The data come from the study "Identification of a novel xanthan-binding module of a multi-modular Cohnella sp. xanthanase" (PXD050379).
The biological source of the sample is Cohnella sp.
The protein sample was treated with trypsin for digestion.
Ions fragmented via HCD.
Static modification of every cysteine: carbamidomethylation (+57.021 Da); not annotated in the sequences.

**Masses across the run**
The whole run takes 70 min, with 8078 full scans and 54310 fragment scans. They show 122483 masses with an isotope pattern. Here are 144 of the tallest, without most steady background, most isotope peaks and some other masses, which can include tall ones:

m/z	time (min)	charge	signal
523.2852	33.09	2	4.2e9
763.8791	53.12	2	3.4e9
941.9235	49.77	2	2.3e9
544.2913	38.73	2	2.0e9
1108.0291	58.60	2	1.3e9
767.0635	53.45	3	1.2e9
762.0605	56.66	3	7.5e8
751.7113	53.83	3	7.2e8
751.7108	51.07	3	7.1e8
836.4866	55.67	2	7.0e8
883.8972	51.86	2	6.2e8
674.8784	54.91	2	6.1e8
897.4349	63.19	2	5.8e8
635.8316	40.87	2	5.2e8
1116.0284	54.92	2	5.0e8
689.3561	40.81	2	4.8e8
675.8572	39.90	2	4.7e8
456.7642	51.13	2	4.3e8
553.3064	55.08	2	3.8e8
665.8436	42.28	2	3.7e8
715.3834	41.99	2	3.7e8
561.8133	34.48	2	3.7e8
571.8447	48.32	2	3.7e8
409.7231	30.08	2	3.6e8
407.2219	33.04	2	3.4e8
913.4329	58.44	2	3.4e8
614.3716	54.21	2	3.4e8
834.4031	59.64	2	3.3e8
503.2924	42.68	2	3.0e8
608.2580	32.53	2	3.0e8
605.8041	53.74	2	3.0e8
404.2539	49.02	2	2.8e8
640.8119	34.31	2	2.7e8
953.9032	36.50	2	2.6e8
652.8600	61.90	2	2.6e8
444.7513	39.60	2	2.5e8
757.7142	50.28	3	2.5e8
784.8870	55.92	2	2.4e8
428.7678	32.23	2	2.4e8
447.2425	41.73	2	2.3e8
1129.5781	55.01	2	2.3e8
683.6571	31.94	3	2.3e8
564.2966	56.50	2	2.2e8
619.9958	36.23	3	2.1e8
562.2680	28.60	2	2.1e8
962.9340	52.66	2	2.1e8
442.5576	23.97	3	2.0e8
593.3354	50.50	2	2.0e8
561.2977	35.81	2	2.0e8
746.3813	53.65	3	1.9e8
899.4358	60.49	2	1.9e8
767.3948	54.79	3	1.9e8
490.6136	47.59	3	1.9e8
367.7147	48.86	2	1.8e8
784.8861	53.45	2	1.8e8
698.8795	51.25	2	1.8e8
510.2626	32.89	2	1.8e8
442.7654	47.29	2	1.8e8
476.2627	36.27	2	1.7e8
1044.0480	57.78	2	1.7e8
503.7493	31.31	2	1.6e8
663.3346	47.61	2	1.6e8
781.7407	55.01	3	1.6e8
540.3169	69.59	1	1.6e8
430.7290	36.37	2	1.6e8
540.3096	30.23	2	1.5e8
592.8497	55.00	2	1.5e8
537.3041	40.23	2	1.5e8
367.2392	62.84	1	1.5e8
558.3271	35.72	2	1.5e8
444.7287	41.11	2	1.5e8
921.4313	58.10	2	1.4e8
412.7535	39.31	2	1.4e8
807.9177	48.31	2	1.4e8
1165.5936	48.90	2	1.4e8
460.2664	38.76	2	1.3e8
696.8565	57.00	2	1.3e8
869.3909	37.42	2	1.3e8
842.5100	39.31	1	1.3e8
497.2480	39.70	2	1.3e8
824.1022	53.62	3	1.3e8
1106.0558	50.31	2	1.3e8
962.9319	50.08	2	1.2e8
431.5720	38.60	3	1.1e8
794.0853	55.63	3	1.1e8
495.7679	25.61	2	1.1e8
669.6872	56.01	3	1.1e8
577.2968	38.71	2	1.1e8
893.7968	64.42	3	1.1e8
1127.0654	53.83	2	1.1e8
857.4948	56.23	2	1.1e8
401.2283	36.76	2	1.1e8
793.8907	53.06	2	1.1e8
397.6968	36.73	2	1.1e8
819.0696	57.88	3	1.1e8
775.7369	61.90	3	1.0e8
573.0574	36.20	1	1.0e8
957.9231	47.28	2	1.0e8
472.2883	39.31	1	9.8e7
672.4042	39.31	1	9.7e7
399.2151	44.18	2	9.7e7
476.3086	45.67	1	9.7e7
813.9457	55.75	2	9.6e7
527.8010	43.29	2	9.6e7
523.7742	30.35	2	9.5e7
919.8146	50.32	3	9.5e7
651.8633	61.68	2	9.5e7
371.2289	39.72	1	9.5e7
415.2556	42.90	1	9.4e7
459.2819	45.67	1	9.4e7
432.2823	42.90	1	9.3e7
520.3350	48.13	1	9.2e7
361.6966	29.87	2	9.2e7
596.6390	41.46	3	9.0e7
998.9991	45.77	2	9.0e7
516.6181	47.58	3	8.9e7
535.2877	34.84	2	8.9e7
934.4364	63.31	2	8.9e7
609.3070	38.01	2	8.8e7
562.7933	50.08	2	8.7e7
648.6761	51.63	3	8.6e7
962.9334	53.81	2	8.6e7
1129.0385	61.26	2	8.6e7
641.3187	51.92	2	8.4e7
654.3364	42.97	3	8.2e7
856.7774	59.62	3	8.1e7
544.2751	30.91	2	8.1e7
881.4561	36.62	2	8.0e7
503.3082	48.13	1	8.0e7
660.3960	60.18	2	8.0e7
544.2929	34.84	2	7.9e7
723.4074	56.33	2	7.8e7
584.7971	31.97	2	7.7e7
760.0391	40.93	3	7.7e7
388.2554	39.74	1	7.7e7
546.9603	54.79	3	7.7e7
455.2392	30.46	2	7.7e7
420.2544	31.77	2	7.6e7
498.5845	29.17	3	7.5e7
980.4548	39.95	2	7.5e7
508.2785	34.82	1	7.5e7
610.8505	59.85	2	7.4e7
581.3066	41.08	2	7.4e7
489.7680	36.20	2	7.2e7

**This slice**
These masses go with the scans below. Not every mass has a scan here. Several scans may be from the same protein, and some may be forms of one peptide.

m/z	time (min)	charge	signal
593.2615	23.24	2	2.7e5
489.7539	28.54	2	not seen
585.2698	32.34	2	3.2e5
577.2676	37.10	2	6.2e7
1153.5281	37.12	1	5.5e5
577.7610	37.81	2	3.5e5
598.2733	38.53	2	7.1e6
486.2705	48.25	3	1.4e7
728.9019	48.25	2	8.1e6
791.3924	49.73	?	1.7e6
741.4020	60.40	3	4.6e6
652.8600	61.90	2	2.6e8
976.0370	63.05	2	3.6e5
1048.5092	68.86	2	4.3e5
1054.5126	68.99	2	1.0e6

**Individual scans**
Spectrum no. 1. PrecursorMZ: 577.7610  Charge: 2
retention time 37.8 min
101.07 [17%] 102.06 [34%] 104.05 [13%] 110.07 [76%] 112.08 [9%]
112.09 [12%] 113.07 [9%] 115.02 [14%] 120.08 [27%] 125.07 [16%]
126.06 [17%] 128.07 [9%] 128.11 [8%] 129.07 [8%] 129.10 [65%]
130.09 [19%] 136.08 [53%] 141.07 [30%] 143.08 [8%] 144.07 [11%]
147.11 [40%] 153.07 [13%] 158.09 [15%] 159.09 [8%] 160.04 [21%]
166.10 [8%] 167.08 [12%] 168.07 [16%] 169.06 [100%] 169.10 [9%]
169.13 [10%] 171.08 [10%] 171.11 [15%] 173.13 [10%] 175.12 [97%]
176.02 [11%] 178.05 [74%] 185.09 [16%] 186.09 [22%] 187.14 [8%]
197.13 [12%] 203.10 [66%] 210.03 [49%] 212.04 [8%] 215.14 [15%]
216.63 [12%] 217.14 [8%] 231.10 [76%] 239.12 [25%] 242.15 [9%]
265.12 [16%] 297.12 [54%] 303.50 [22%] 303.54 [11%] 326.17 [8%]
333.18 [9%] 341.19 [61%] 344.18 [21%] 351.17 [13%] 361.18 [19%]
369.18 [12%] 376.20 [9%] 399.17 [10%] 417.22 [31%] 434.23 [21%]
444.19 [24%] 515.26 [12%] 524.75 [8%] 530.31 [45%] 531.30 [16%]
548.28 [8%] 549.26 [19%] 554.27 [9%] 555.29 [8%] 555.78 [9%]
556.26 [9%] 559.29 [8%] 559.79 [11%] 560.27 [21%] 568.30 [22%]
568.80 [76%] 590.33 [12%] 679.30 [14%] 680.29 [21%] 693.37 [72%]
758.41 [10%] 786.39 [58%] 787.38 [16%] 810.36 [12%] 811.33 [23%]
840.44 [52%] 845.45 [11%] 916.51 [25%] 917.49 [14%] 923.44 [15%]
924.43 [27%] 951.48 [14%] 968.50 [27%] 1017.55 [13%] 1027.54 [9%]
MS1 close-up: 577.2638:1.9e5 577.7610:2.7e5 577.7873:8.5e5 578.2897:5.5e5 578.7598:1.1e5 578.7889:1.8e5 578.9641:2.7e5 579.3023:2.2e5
Peak identities: 147.11 [y1 +K] | 333.18 [y3 +GE] | 434.23 [y4 +T] | 549.26 [y5 +N(+0.98)] | 680.29 [y6 +M] | 811.33 [y7 +M] | 924.43 [y8 +L] | 231.10 [b2 +TE] | 344.18 [b3 +L] | 129.10 [y1-H2O] | 130.09 [y1-NH3] | 326.17 [b3-H2O] | 203.10 [a2] | 102.06 [immonium E] | 104.05 [immonium M]
Likeliest peptide: TELMMN(+0.98)TGEK (probable, 95%)
Protein: ABC transporter substrate-binding protein (KB449_19570, A0ABT6TMN1, Cohnella hashimotonis)

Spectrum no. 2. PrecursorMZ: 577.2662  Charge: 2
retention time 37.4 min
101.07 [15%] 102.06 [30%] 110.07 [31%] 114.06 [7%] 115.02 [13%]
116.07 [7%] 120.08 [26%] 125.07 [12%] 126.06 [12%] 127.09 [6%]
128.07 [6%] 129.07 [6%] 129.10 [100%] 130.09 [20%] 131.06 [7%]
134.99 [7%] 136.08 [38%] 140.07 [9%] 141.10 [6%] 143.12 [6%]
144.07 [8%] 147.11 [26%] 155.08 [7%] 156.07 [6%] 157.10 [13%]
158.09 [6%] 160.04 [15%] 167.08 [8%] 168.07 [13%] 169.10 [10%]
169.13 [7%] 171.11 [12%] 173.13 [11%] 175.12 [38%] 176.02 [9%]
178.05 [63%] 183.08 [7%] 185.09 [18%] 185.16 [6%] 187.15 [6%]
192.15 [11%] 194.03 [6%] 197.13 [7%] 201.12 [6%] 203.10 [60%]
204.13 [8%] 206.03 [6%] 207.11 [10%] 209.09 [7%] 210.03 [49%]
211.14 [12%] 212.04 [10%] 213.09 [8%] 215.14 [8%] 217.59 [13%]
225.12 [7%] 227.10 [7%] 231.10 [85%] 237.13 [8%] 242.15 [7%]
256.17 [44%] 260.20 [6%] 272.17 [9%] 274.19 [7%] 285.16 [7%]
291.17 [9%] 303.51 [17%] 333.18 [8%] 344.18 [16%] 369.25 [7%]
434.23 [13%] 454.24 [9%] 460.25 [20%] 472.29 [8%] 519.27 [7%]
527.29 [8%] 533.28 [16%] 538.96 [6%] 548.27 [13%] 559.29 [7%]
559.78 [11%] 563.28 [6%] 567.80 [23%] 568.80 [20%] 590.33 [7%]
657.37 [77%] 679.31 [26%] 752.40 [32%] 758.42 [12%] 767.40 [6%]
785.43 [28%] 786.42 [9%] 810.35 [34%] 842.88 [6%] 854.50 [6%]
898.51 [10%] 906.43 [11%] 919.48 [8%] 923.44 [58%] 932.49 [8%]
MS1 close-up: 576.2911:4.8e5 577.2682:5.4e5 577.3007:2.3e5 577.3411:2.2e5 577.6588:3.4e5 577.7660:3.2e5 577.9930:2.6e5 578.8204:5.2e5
Against scan 1, this peptide measures about 0.99 Da lighter. The peaks in common include that scan's b2, b3, y1, y3 and y4. Moved by the same mass: scan 1's y5 to 548.27, y6 to 679.31, y7 to 810.35, y8 to 923.44.
Peak identities: 147.11 [y1 +K] | 333.18 [y3 +GE] | 434.23 [y4 +T] | 548.27 [y5 +N] | 679.31 [y6 +M] | 810.35 [y7 +M] | 923.44 [y8 +L] | 231.10 [b2 +TE] | 344.18 [b3 +L] | 129.10 [y1-H2O] | 130.09 [y1-NH3] | 213.09 [b2-H2O] | 203.10 [a2] | 102.06 [immonium E]
Likeliest peptide: TELMMNTGEK (secure, 99%)
Protein: ABC transporter substrate-binding protein (KB449_19570, A0ABT6TMN1, Cohnella hashimotonis)

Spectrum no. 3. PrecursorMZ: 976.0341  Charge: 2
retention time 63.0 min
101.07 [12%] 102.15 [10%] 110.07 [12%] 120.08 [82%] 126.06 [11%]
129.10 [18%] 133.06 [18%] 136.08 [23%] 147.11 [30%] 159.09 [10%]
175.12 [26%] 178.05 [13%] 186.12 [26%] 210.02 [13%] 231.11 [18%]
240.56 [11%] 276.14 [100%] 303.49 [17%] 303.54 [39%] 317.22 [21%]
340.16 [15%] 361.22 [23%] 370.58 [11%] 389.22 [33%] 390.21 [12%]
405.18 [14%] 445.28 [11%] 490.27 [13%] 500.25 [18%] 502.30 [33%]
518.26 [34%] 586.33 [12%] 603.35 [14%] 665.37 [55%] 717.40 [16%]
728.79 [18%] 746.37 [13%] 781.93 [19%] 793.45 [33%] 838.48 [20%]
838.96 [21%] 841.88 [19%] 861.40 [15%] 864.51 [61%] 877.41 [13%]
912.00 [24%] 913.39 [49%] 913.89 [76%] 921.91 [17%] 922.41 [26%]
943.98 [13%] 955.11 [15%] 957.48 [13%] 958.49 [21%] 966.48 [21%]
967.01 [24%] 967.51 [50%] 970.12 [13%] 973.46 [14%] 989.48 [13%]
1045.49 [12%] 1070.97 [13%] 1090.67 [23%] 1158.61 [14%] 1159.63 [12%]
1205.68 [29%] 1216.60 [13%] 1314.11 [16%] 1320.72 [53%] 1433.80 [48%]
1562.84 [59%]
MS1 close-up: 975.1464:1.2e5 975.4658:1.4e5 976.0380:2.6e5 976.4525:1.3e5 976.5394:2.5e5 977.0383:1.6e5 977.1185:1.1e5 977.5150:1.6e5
Peak identities: none made
Likeliest peptide: no peptide assigned

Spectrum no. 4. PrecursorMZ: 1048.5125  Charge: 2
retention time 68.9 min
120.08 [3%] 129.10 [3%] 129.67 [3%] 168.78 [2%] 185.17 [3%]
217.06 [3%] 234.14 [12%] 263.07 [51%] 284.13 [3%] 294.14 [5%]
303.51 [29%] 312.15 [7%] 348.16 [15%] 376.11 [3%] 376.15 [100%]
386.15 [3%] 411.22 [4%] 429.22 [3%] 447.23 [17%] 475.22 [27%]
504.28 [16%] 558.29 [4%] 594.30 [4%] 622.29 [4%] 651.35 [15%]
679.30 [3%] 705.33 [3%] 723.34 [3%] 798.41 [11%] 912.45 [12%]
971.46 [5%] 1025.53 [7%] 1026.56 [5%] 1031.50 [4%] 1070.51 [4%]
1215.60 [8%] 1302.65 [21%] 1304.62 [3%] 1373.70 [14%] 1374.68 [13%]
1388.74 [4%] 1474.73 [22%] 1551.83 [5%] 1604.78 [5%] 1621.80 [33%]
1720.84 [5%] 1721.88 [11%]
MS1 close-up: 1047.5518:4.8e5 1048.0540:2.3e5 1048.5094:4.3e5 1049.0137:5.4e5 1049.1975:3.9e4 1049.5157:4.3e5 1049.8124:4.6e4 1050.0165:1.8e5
Peak identities: 234.14 [y2 +SK] | 504.28 [y5 +GNV] | 651.35 [y6 +F] | 798.41 [y7 +F] | 912.45 [y8 +N] | 1025.53 [y9 +L] | 1215.60 [y10 +W(+3.99)] | 1302.65 [y11 +S] | 1373.70 [y12 +A] | 1474.73 [y13 +T] | 1621.80 [y14 +F] | 1720.84 [y15 +V] | 263.07 [b2 +M(+15.99)D] | 376.15 [b3 +L] | 475.22 [b4 +V] | 622.29 [b5 +F] | 723.34 [b6 +T] | 129.10 [y1-H2O] | 1604.78 [y14-NH3] | 312.15 [b3-CH4SO] | 411.22 [b4-CH4SO] | 558.29 [b5-CH4SO] | 705.33 [b6-H2O] | 348.16 [a3] | 447.23 [a4] | 594.30 [a5] | 120.08 [immonium F]
Likeliest peptide: M(+15.99)DLVFTASW(+3.99)LNFFGNVSK (probable, 90%)
Protein: ABC transporter substrate-binding protein (KB449_19570, A0ABT6TMN1, Cohnella hashimotonis)

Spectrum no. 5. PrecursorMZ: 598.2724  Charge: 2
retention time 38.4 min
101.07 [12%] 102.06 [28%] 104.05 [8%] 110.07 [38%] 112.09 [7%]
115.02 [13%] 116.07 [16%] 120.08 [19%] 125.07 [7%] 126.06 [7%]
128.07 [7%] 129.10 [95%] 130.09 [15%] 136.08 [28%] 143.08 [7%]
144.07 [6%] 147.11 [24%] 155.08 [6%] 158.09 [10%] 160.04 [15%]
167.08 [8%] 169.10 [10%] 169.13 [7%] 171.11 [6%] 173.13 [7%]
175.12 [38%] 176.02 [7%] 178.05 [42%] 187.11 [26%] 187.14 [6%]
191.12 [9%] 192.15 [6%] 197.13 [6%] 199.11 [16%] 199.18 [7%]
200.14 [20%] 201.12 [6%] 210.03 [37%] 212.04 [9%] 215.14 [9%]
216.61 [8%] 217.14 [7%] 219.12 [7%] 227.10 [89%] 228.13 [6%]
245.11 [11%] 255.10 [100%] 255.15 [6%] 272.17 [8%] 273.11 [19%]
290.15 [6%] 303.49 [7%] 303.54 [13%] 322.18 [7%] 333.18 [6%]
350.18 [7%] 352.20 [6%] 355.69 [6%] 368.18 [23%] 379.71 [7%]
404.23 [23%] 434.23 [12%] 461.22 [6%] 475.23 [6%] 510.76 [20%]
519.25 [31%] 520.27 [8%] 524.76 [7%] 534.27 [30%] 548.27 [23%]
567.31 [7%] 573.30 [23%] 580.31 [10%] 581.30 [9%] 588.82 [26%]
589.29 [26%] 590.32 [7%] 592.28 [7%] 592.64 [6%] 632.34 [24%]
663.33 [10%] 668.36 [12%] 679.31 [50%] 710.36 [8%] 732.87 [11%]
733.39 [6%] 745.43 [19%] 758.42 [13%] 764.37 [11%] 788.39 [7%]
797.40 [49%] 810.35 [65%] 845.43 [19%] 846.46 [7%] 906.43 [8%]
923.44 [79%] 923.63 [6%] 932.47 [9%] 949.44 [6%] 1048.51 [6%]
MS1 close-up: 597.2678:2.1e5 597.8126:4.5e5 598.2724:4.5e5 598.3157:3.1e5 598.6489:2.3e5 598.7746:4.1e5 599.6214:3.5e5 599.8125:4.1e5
Compared with scan 2, this peptide measures about 42.01 Da heavier. The peaks in common include scan 2's y1, y3, y4, y5, y6, y7 and y8. Shifted by that mass: that scan's b2 to 273.11.
Peak identities: 147.11 [y1 +K] | 333.18 [y3 +GE] | 434.23 [y4 +T] | 548.27 [y5 +N] | 679.31 [y6 +M] | 810.35 [y7 +M] | 923.44 [y8 +L] | 144.07 [b1 +(+42.01)-T] | 273.11 [b2 +E] | 129.10 [y1-H2O] | 130.09 [y1-NH3] | 255.10 [b2-H2O] | 368.18 [b3-H2O] | 116.07 [a1] | 245.11 [a2] | 102.06 [immonium E] | 104.05 [immonium M]
Likeliest peptide: (+42.01)-TELMMNTGEK (favoured, 75%)
Protein: ABC transporter substrate-binding protein (KB449_19570, A0ABT6TMN1, Cohnella hashimotonis), if the peptide is right

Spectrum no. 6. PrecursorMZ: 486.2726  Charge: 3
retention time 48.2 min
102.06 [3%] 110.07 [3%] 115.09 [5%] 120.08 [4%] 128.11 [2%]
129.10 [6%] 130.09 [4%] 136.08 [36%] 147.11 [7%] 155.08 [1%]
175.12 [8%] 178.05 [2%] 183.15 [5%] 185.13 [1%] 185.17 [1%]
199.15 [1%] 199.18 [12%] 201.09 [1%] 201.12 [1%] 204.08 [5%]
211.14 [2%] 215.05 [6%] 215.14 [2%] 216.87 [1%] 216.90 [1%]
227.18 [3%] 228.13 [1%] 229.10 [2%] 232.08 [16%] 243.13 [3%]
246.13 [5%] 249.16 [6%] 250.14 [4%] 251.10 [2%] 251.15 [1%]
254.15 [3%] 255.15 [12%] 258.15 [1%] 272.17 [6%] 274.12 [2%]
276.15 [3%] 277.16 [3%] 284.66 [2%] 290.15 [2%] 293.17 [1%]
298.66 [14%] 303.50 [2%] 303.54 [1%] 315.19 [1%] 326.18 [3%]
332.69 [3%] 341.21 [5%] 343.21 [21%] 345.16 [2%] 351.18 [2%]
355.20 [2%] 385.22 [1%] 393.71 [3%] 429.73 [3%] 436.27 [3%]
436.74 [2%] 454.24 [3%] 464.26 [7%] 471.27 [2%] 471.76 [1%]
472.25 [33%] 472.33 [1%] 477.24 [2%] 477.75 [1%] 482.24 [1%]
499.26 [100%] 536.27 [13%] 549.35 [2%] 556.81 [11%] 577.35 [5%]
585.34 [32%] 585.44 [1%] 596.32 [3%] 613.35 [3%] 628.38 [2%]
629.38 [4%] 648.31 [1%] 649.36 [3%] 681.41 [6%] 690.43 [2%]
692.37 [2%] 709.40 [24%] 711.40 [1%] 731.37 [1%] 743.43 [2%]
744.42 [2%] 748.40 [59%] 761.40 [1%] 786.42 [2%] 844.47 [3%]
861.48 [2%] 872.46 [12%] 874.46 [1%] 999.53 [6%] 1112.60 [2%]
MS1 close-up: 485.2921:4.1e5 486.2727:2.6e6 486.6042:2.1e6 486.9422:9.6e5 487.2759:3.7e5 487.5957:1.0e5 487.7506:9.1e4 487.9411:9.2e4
Peak identities: 175.12 [y1 +R] | 272.17 [y2 +P] | 343.21 [y3 +A] | 472.25 [y4 +E] | 585.34 [y5 +L] | 293.17 [y5++] | 748.40 [y6 +Y] | 861.48 [y7 +L] | 385.22 [b3 +DRL] | 499.26 [b4 +N] | 250.14 [b4++] | 596.32 [b5 +P] | 298.66 [b5++] | 709.40 [b6 +L] | 355.20 [b6++] | 872.46 [b7 +Y] | 436.74 [b7++] | 255.15 [y2-NH3] | 326.18 [y3-NH3] | 454.24 [y4-H2O] | 731.37 [y6-NH3] | 482.24 [b4-NH3] | 290.15 [b5-NH3++] | 692.37 [b6-NH3] | 471.27 [a4] | 681.41 [a6] | 844.47 [a7] | 183.15 [internal-PL-CO] | 201.09 [internal-EA] | 211.14 [internal-PL] | 215.14 [internal-LE-CO] | 228.13 [internal-LN] | 243.13 [internal-LE] | 249.16 [internal-LY-CO] | 277.16 [internal-LY] | 102.06 [immonium E] | 136.08 [immonium Y]
Likeliest peptide: DRLNPLYLEAPR (secure, 99%)
Protein: ABC transporter substrate-binding protein (KB449_19570, A0ABT6TMN1, Cohnella hashimotonis)

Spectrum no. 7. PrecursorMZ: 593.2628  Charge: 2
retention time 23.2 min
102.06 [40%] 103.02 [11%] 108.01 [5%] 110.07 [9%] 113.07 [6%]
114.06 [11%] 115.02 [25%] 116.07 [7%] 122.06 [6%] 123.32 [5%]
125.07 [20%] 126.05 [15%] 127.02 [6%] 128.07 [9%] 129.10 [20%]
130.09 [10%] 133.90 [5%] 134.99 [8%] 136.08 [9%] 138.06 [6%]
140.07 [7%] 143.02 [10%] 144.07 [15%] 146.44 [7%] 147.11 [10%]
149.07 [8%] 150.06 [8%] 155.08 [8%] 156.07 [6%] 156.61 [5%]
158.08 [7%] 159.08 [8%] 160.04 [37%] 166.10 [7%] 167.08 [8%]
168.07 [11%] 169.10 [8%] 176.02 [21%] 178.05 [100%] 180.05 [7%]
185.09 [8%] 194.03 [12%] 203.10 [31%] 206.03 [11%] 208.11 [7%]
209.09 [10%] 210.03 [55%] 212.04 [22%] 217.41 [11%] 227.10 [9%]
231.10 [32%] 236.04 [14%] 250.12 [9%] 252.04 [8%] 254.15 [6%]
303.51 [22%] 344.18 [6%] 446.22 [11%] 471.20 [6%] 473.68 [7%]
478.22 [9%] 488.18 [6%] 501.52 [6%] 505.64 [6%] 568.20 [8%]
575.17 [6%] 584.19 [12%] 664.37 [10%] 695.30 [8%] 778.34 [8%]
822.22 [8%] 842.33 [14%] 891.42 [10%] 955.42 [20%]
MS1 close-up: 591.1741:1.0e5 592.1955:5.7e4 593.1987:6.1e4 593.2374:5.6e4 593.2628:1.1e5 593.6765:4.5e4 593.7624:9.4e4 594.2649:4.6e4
Compared with scan 2, this peptide measures about 31.99 Da heavier. Shared peaks include scan 2's b2, b3 and y1. Shifted by that mass: scan 2's y7 to 842.33, y8 to 955.42.
Peak identities: 147.11 [y1 +K] | 695.30 [y6] | 842.33 [y7 +M(+15.99)] | 955.42 [y8 +L] | 478.22 [y8++] | 231.10 [b2 +TE] | 344.18 [b3 +L] | 129.10 [y1-H2O] | 130.09 [y1-NH3] | 778.34 [y7-CH4SO] | 891.42 [y8-CH4SO] | 446.22 [y8-CH4SO++] | 203.10 [a2] | 102.06 [immonium E]
Likeliest peptide: TELM(+15.99)M(+15.99)NTGEK (probable, 90%)
Protein: ABC transporter substrate-binding protein (KB449_19570, A0ABT6TMN1, Cohnella hashimotonis)

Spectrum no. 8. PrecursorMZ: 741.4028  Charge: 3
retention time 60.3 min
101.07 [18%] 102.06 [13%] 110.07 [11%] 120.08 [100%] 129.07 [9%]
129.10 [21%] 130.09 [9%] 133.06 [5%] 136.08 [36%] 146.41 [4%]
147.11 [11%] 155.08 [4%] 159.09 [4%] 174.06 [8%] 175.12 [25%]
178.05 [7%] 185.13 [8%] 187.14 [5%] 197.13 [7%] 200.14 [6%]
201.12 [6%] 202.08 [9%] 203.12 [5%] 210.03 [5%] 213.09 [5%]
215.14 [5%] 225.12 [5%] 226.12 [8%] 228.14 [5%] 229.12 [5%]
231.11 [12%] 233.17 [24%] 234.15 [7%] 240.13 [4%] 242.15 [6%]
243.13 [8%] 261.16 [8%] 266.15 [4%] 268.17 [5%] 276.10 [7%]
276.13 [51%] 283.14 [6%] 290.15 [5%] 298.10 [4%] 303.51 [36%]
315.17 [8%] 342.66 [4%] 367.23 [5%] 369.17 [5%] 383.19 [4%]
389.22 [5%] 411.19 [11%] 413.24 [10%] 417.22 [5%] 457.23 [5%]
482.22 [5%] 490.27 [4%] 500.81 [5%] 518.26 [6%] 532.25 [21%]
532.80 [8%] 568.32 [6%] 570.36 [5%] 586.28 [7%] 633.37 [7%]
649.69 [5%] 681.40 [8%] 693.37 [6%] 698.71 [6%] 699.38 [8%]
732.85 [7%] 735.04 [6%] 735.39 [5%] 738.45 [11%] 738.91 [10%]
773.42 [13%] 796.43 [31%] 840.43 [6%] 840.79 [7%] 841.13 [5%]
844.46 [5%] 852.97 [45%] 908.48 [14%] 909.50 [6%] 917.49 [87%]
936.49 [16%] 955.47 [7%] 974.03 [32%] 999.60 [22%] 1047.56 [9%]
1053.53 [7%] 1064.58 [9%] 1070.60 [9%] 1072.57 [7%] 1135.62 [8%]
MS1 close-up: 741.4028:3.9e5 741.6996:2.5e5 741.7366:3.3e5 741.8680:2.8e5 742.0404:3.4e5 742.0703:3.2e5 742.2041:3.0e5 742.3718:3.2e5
Peak identities: none made
Likeliest peptide: not identified

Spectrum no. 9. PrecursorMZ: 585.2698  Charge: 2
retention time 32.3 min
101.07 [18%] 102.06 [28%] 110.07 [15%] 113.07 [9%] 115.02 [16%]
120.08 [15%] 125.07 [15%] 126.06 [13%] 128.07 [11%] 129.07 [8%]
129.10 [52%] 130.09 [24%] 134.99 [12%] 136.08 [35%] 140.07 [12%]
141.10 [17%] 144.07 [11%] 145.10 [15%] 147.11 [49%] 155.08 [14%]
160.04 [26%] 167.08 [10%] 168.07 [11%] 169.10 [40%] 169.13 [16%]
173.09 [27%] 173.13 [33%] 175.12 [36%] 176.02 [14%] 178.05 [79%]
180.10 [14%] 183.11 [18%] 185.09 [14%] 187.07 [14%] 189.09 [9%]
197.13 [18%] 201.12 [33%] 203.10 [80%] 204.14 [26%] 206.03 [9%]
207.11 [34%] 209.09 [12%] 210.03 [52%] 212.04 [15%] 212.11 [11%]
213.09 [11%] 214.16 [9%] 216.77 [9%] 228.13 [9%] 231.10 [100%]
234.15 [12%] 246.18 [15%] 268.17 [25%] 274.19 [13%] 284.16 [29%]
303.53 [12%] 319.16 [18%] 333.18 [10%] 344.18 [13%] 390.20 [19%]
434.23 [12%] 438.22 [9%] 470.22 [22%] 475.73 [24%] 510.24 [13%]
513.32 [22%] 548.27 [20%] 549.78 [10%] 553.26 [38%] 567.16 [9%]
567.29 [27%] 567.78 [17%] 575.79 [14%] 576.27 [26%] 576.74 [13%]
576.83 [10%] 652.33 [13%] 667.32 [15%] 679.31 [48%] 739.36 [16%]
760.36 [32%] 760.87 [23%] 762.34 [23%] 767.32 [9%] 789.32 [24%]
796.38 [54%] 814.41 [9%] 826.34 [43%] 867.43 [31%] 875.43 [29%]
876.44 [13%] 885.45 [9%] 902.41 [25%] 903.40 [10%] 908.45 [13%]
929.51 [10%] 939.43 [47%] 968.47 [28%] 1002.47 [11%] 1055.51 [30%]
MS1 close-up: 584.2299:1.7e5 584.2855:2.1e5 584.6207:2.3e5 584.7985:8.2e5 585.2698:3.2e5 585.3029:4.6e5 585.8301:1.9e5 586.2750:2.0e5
Compared with scan 7, the neutral mass is about 15.99 Da lighter. Shared peaks include scan 7's b2, b3 and y1. Shifted by that mass, divided by the ion's charge: scan 7's y6 to 679.31, y7 to 826.34, y8 to 939.43, y8++ to 470.22.
Peak identities: 147.11 [y1 +K] | 333.18 [y3 +GE] | 434.23 [y4 +T] | 548.27 [y5 +N] | 679.31 [y6 +M] | 826.34 [y7 +M(+15.99)] | 939.43 [y8 +L] | 470.22 [y8++] | 231.10 [b2 +TE] | 344.18 [b3 +L] | 129.10 [y1-H2O] | 130.09 [y1-NH3] | 762.34 [y7-CH4SO] | 875.43 [y8-CH4SO] | 438.22 [y8-CH4SO++] | 213.09 [b2-H2O] | 203.10 [a2] | 553.26 [p-CH4SO++] | 102.06 [immonium E]
Likeliest peptide: TELM(+15.99)MNTGEK (probable, 90%)
Protein: ABC transporter substrate-binding protein (KB449_19570, A0ABT6TMN1, Cohnella hashimotonis)

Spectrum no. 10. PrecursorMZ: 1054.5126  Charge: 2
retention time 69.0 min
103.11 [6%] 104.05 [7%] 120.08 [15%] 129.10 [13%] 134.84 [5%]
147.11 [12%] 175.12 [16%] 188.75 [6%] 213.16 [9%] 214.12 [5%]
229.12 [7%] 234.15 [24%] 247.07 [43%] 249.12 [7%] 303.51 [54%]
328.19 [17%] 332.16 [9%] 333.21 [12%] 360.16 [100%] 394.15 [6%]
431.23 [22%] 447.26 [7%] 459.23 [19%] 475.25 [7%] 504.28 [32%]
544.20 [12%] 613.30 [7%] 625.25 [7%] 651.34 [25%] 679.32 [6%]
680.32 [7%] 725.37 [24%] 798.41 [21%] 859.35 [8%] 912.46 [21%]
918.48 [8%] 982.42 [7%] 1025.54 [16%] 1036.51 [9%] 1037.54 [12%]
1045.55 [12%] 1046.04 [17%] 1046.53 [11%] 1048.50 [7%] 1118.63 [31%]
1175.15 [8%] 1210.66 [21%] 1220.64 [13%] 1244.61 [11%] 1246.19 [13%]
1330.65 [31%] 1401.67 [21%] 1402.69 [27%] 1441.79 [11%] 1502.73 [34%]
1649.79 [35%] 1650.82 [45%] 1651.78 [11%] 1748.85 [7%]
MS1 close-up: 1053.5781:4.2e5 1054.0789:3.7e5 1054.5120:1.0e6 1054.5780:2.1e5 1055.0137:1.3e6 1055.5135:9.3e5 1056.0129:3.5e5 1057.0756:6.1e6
Relative to scan 4, this peptide measures about 12.00 Da heavier. Recurring here: scan 4's y2, y5, y6, y7, y8 and y9.
Peak identities: 147.11 [y1 +K] | 234.15 [y2 +S] | 333.21 [y3 +V] | 447.26 [y4 +N] | 504.28 [y5 +G] | 651.34 [y6 +F] | 798.41 [y7 +F] | 912.46 [y8 +N] | 1025.54 [y9 +L] | 1330.65 [y11 +SW(+31.99)] | 1401.67 [y12 +A] | 1502.73 [y13 +T] | 1649.79 [y14 +F] | 1748.85 [y15 +V] | 247.07 [b2 +MD] | 360.16 [b3 +L] | 459.23 [b4 +V] | 129.10 [y1-H2O] | 613.30 [y10-H2O++] | 332.16 [a3] | 431.23 [a4] | 213.16 [internal-LV] | 214.12 [internal-NV] | 229.12 [internal-DL] | 249.12 [internal-FT] | 328.19 [internal-DLV] | 475.25 [internal-DLVF] | 104.05 [immonium M] | 120.08 [immonium F]
Likeliest peptide: MDLVFTASW(+31.99)LNFFGNVSK (probable, 90%)
Protein: ABC transporter substrate-binding protein (KB449_19570, A0ABT6TMN1, Cohnella hashimotonis)

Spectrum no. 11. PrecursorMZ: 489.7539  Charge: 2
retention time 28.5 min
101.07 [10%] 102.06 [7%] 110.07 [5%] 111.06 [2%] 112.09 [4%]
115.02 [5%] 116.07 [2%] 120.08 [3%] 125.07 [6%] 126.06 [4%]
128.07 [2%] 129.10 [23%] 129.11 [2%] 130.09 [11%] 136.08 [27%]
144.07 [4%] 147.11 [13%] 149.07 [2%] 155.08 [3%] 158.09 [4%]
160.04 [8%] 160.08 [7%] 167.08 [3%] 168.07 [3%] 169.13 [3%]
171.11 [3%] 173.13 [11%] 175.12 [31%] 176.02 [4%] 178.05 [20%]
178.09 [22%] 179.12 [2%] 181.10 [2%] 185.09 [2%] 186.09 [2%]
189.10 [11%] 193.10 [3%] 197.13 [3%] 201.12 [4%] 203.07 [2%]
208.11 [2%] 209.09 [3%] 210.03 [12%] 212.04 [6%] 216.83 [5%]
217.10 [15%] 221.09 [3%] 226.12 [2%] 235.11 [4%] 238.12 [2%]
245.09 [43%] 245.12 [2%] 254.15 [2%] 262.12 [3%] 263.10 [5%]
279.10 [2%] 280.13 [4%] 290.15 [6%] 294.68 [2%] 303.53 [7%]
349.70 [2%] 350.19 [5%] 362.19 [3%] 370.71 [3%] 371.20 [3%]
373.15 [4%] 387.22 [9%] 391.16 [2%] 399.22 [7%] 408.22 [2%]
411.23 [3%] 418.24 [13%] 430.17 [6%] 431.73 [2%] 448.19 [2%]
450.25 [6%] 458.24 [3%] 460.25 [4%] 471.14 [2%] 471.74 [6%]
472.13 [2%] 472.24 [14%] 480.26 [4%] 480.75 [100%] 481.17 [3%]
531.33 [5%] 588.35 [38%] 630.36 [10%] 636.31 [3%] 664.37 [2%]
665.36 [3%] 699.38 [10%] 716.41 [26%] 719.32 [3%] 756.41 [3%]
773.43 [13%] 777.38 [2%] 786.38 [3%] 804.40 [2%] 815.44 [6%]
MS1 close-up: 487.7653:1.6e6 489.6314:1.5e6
Peak identities: 175.12 [y1 +R] | 290.15 [y2 +D] | 418.24 [y3 +K] | 531.33 [y4 +I] | 588.35 [y5 +G] | 294.68 [y5++] | 716.41 [y6 +Q] | 773.43 [y7 +G] | 387.22 [y7++] | 263.10 [b2 +(+42.01)-YG] | 391.16 [b3 +Q] | 448.19 [b4 +G] | 804.40 [b7 +IKD] | 158.09 [y1-NH3] | 699.38 [y6-NH3] | 349.70 [y6-H2O++] | 350.19 [y6-NH3++] | 756.41 [y7-NH3] | 245.09 [b2-H2O] | 373.15 [b3-H2O] | 430.17 [b4-H2O] | 786.38 [b7-H2O] | 178.09 [a1] | 235.11 [a2] | 480.75 [p-H2O++] | 171.11 [internal-GI] | 186.09 [internal-GQ] | 101.07 [immonium Q] | 112.09 [immonium R-NH3] | 129.11 [immonium R] | 136.08 [immonium Y]
Likeliest peptide: (+42.01)-YGQGIKDR (favoured, 80%)
Protein: ABC transporter substrate-binding protein (KB449_19570, A0ABT6TMN1, Cohnella hashimotonis), if the peptide is right

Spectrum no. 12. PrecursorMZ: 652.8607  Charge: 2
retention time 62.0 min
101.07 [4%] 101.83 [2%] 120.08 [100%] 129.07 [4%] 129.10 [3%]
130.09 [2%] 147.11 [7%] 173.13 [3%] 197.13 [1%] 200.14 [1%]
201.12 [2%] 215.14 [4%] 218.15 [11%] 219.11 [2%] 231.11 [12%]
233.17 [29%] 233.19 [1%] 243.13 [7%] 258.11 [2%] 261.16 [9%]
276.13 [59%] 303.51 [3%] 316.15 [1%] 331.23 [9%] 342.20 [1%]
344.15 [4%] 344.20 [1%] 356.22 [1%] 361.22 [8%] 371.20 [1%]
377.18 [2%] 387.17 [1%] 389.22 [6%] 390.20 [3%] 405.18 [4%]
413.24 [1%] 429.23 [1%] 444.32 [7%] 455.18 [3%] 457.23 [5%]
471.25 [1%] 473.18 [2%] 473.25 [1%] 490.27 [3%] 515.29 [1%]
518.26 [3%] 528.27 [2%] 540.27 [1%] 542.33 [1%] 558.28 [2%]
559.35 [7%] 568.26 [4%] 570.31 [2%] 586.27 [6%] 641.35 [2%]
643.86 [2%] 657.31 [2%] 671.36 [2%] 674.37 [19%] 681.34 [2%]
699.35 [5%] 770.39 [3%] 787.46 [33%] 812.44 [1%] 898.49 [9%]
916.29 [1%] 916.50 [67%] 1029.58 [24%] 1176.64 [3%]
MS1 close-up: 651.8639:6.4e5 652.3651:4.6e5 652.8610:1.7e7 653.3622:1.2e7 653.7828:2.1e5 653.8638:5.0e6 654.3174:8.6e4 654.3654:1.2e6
Peak identities: none made
Likeliest peptide: unknown

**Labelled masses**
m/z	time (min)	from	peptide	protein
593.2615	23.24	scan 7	TELM(+15.99)M(+15.99)NTGEK	ABC transporter substrate-binding protein (A0ABT6TMN1)
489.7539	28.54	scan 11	(+42.01)-YGQGIKDR (uncertain)	ABC transporter substrate-binding protein (A0ABT6TMN1), if the peptide is right
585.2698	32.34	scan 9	TELM(+15.99)MNTGEK	ABC transporter substrate-binding protein (A0ABT6TMN1)
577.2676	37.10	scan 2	TELMMNTGEK	ABC transporter substrate-binding protein (A0ABT6TMN1)
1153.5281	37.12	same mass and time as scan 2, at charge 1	TELMMNTGEK	ABC transporter substrate-binding protein (A0ABT6TMN1)
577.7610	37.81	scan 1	TELMMN(+0.98)TGEK	ABC transporter substrate-binding protein (A0ABT6TMN1)
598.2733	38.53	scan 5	(+42.01)-TELMMNTGEK (uncertain)	ABC transporter substrate-binding protein (A0ABT6TMN1), if the peptide is right
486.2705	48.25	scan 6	DRLNPLYLEAPR	ABC transporter substrate-binding protein (A0ABT6TMN1)
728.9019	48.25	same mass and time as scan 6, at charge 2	DRLNPLYLEAPR	ABC transporter substrate-binding protein (A0ABT6TMN1)
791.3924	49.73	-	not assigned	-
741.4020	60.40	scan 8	not assigned	-
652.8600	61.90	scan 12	not assigned	-
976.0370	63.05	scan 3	not assigned	-
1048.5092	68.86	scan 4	M(+15.99)DLVFTASW(+3.99)LNFFGNVSK	ABC transporter substrate-binding protein (A0ABT6TMN1)
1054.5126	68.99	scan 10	MDLVFTASW(+31.99)LNFFGNVSK	ABC transporter substrate-binding protein (A0ABT6TMN1)

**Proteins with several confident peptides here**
- Scans 1, 2, 4, 6, 7, 9 and 10: 3 peptides of ABC transporter substrate-binding protein (KB449_19570, A0ABT6TMN1, Cohnella hashimotonis). These scans cover residues 116-143 and 162-173 of its 538 residues. Scans 5 and 11 may belong here too.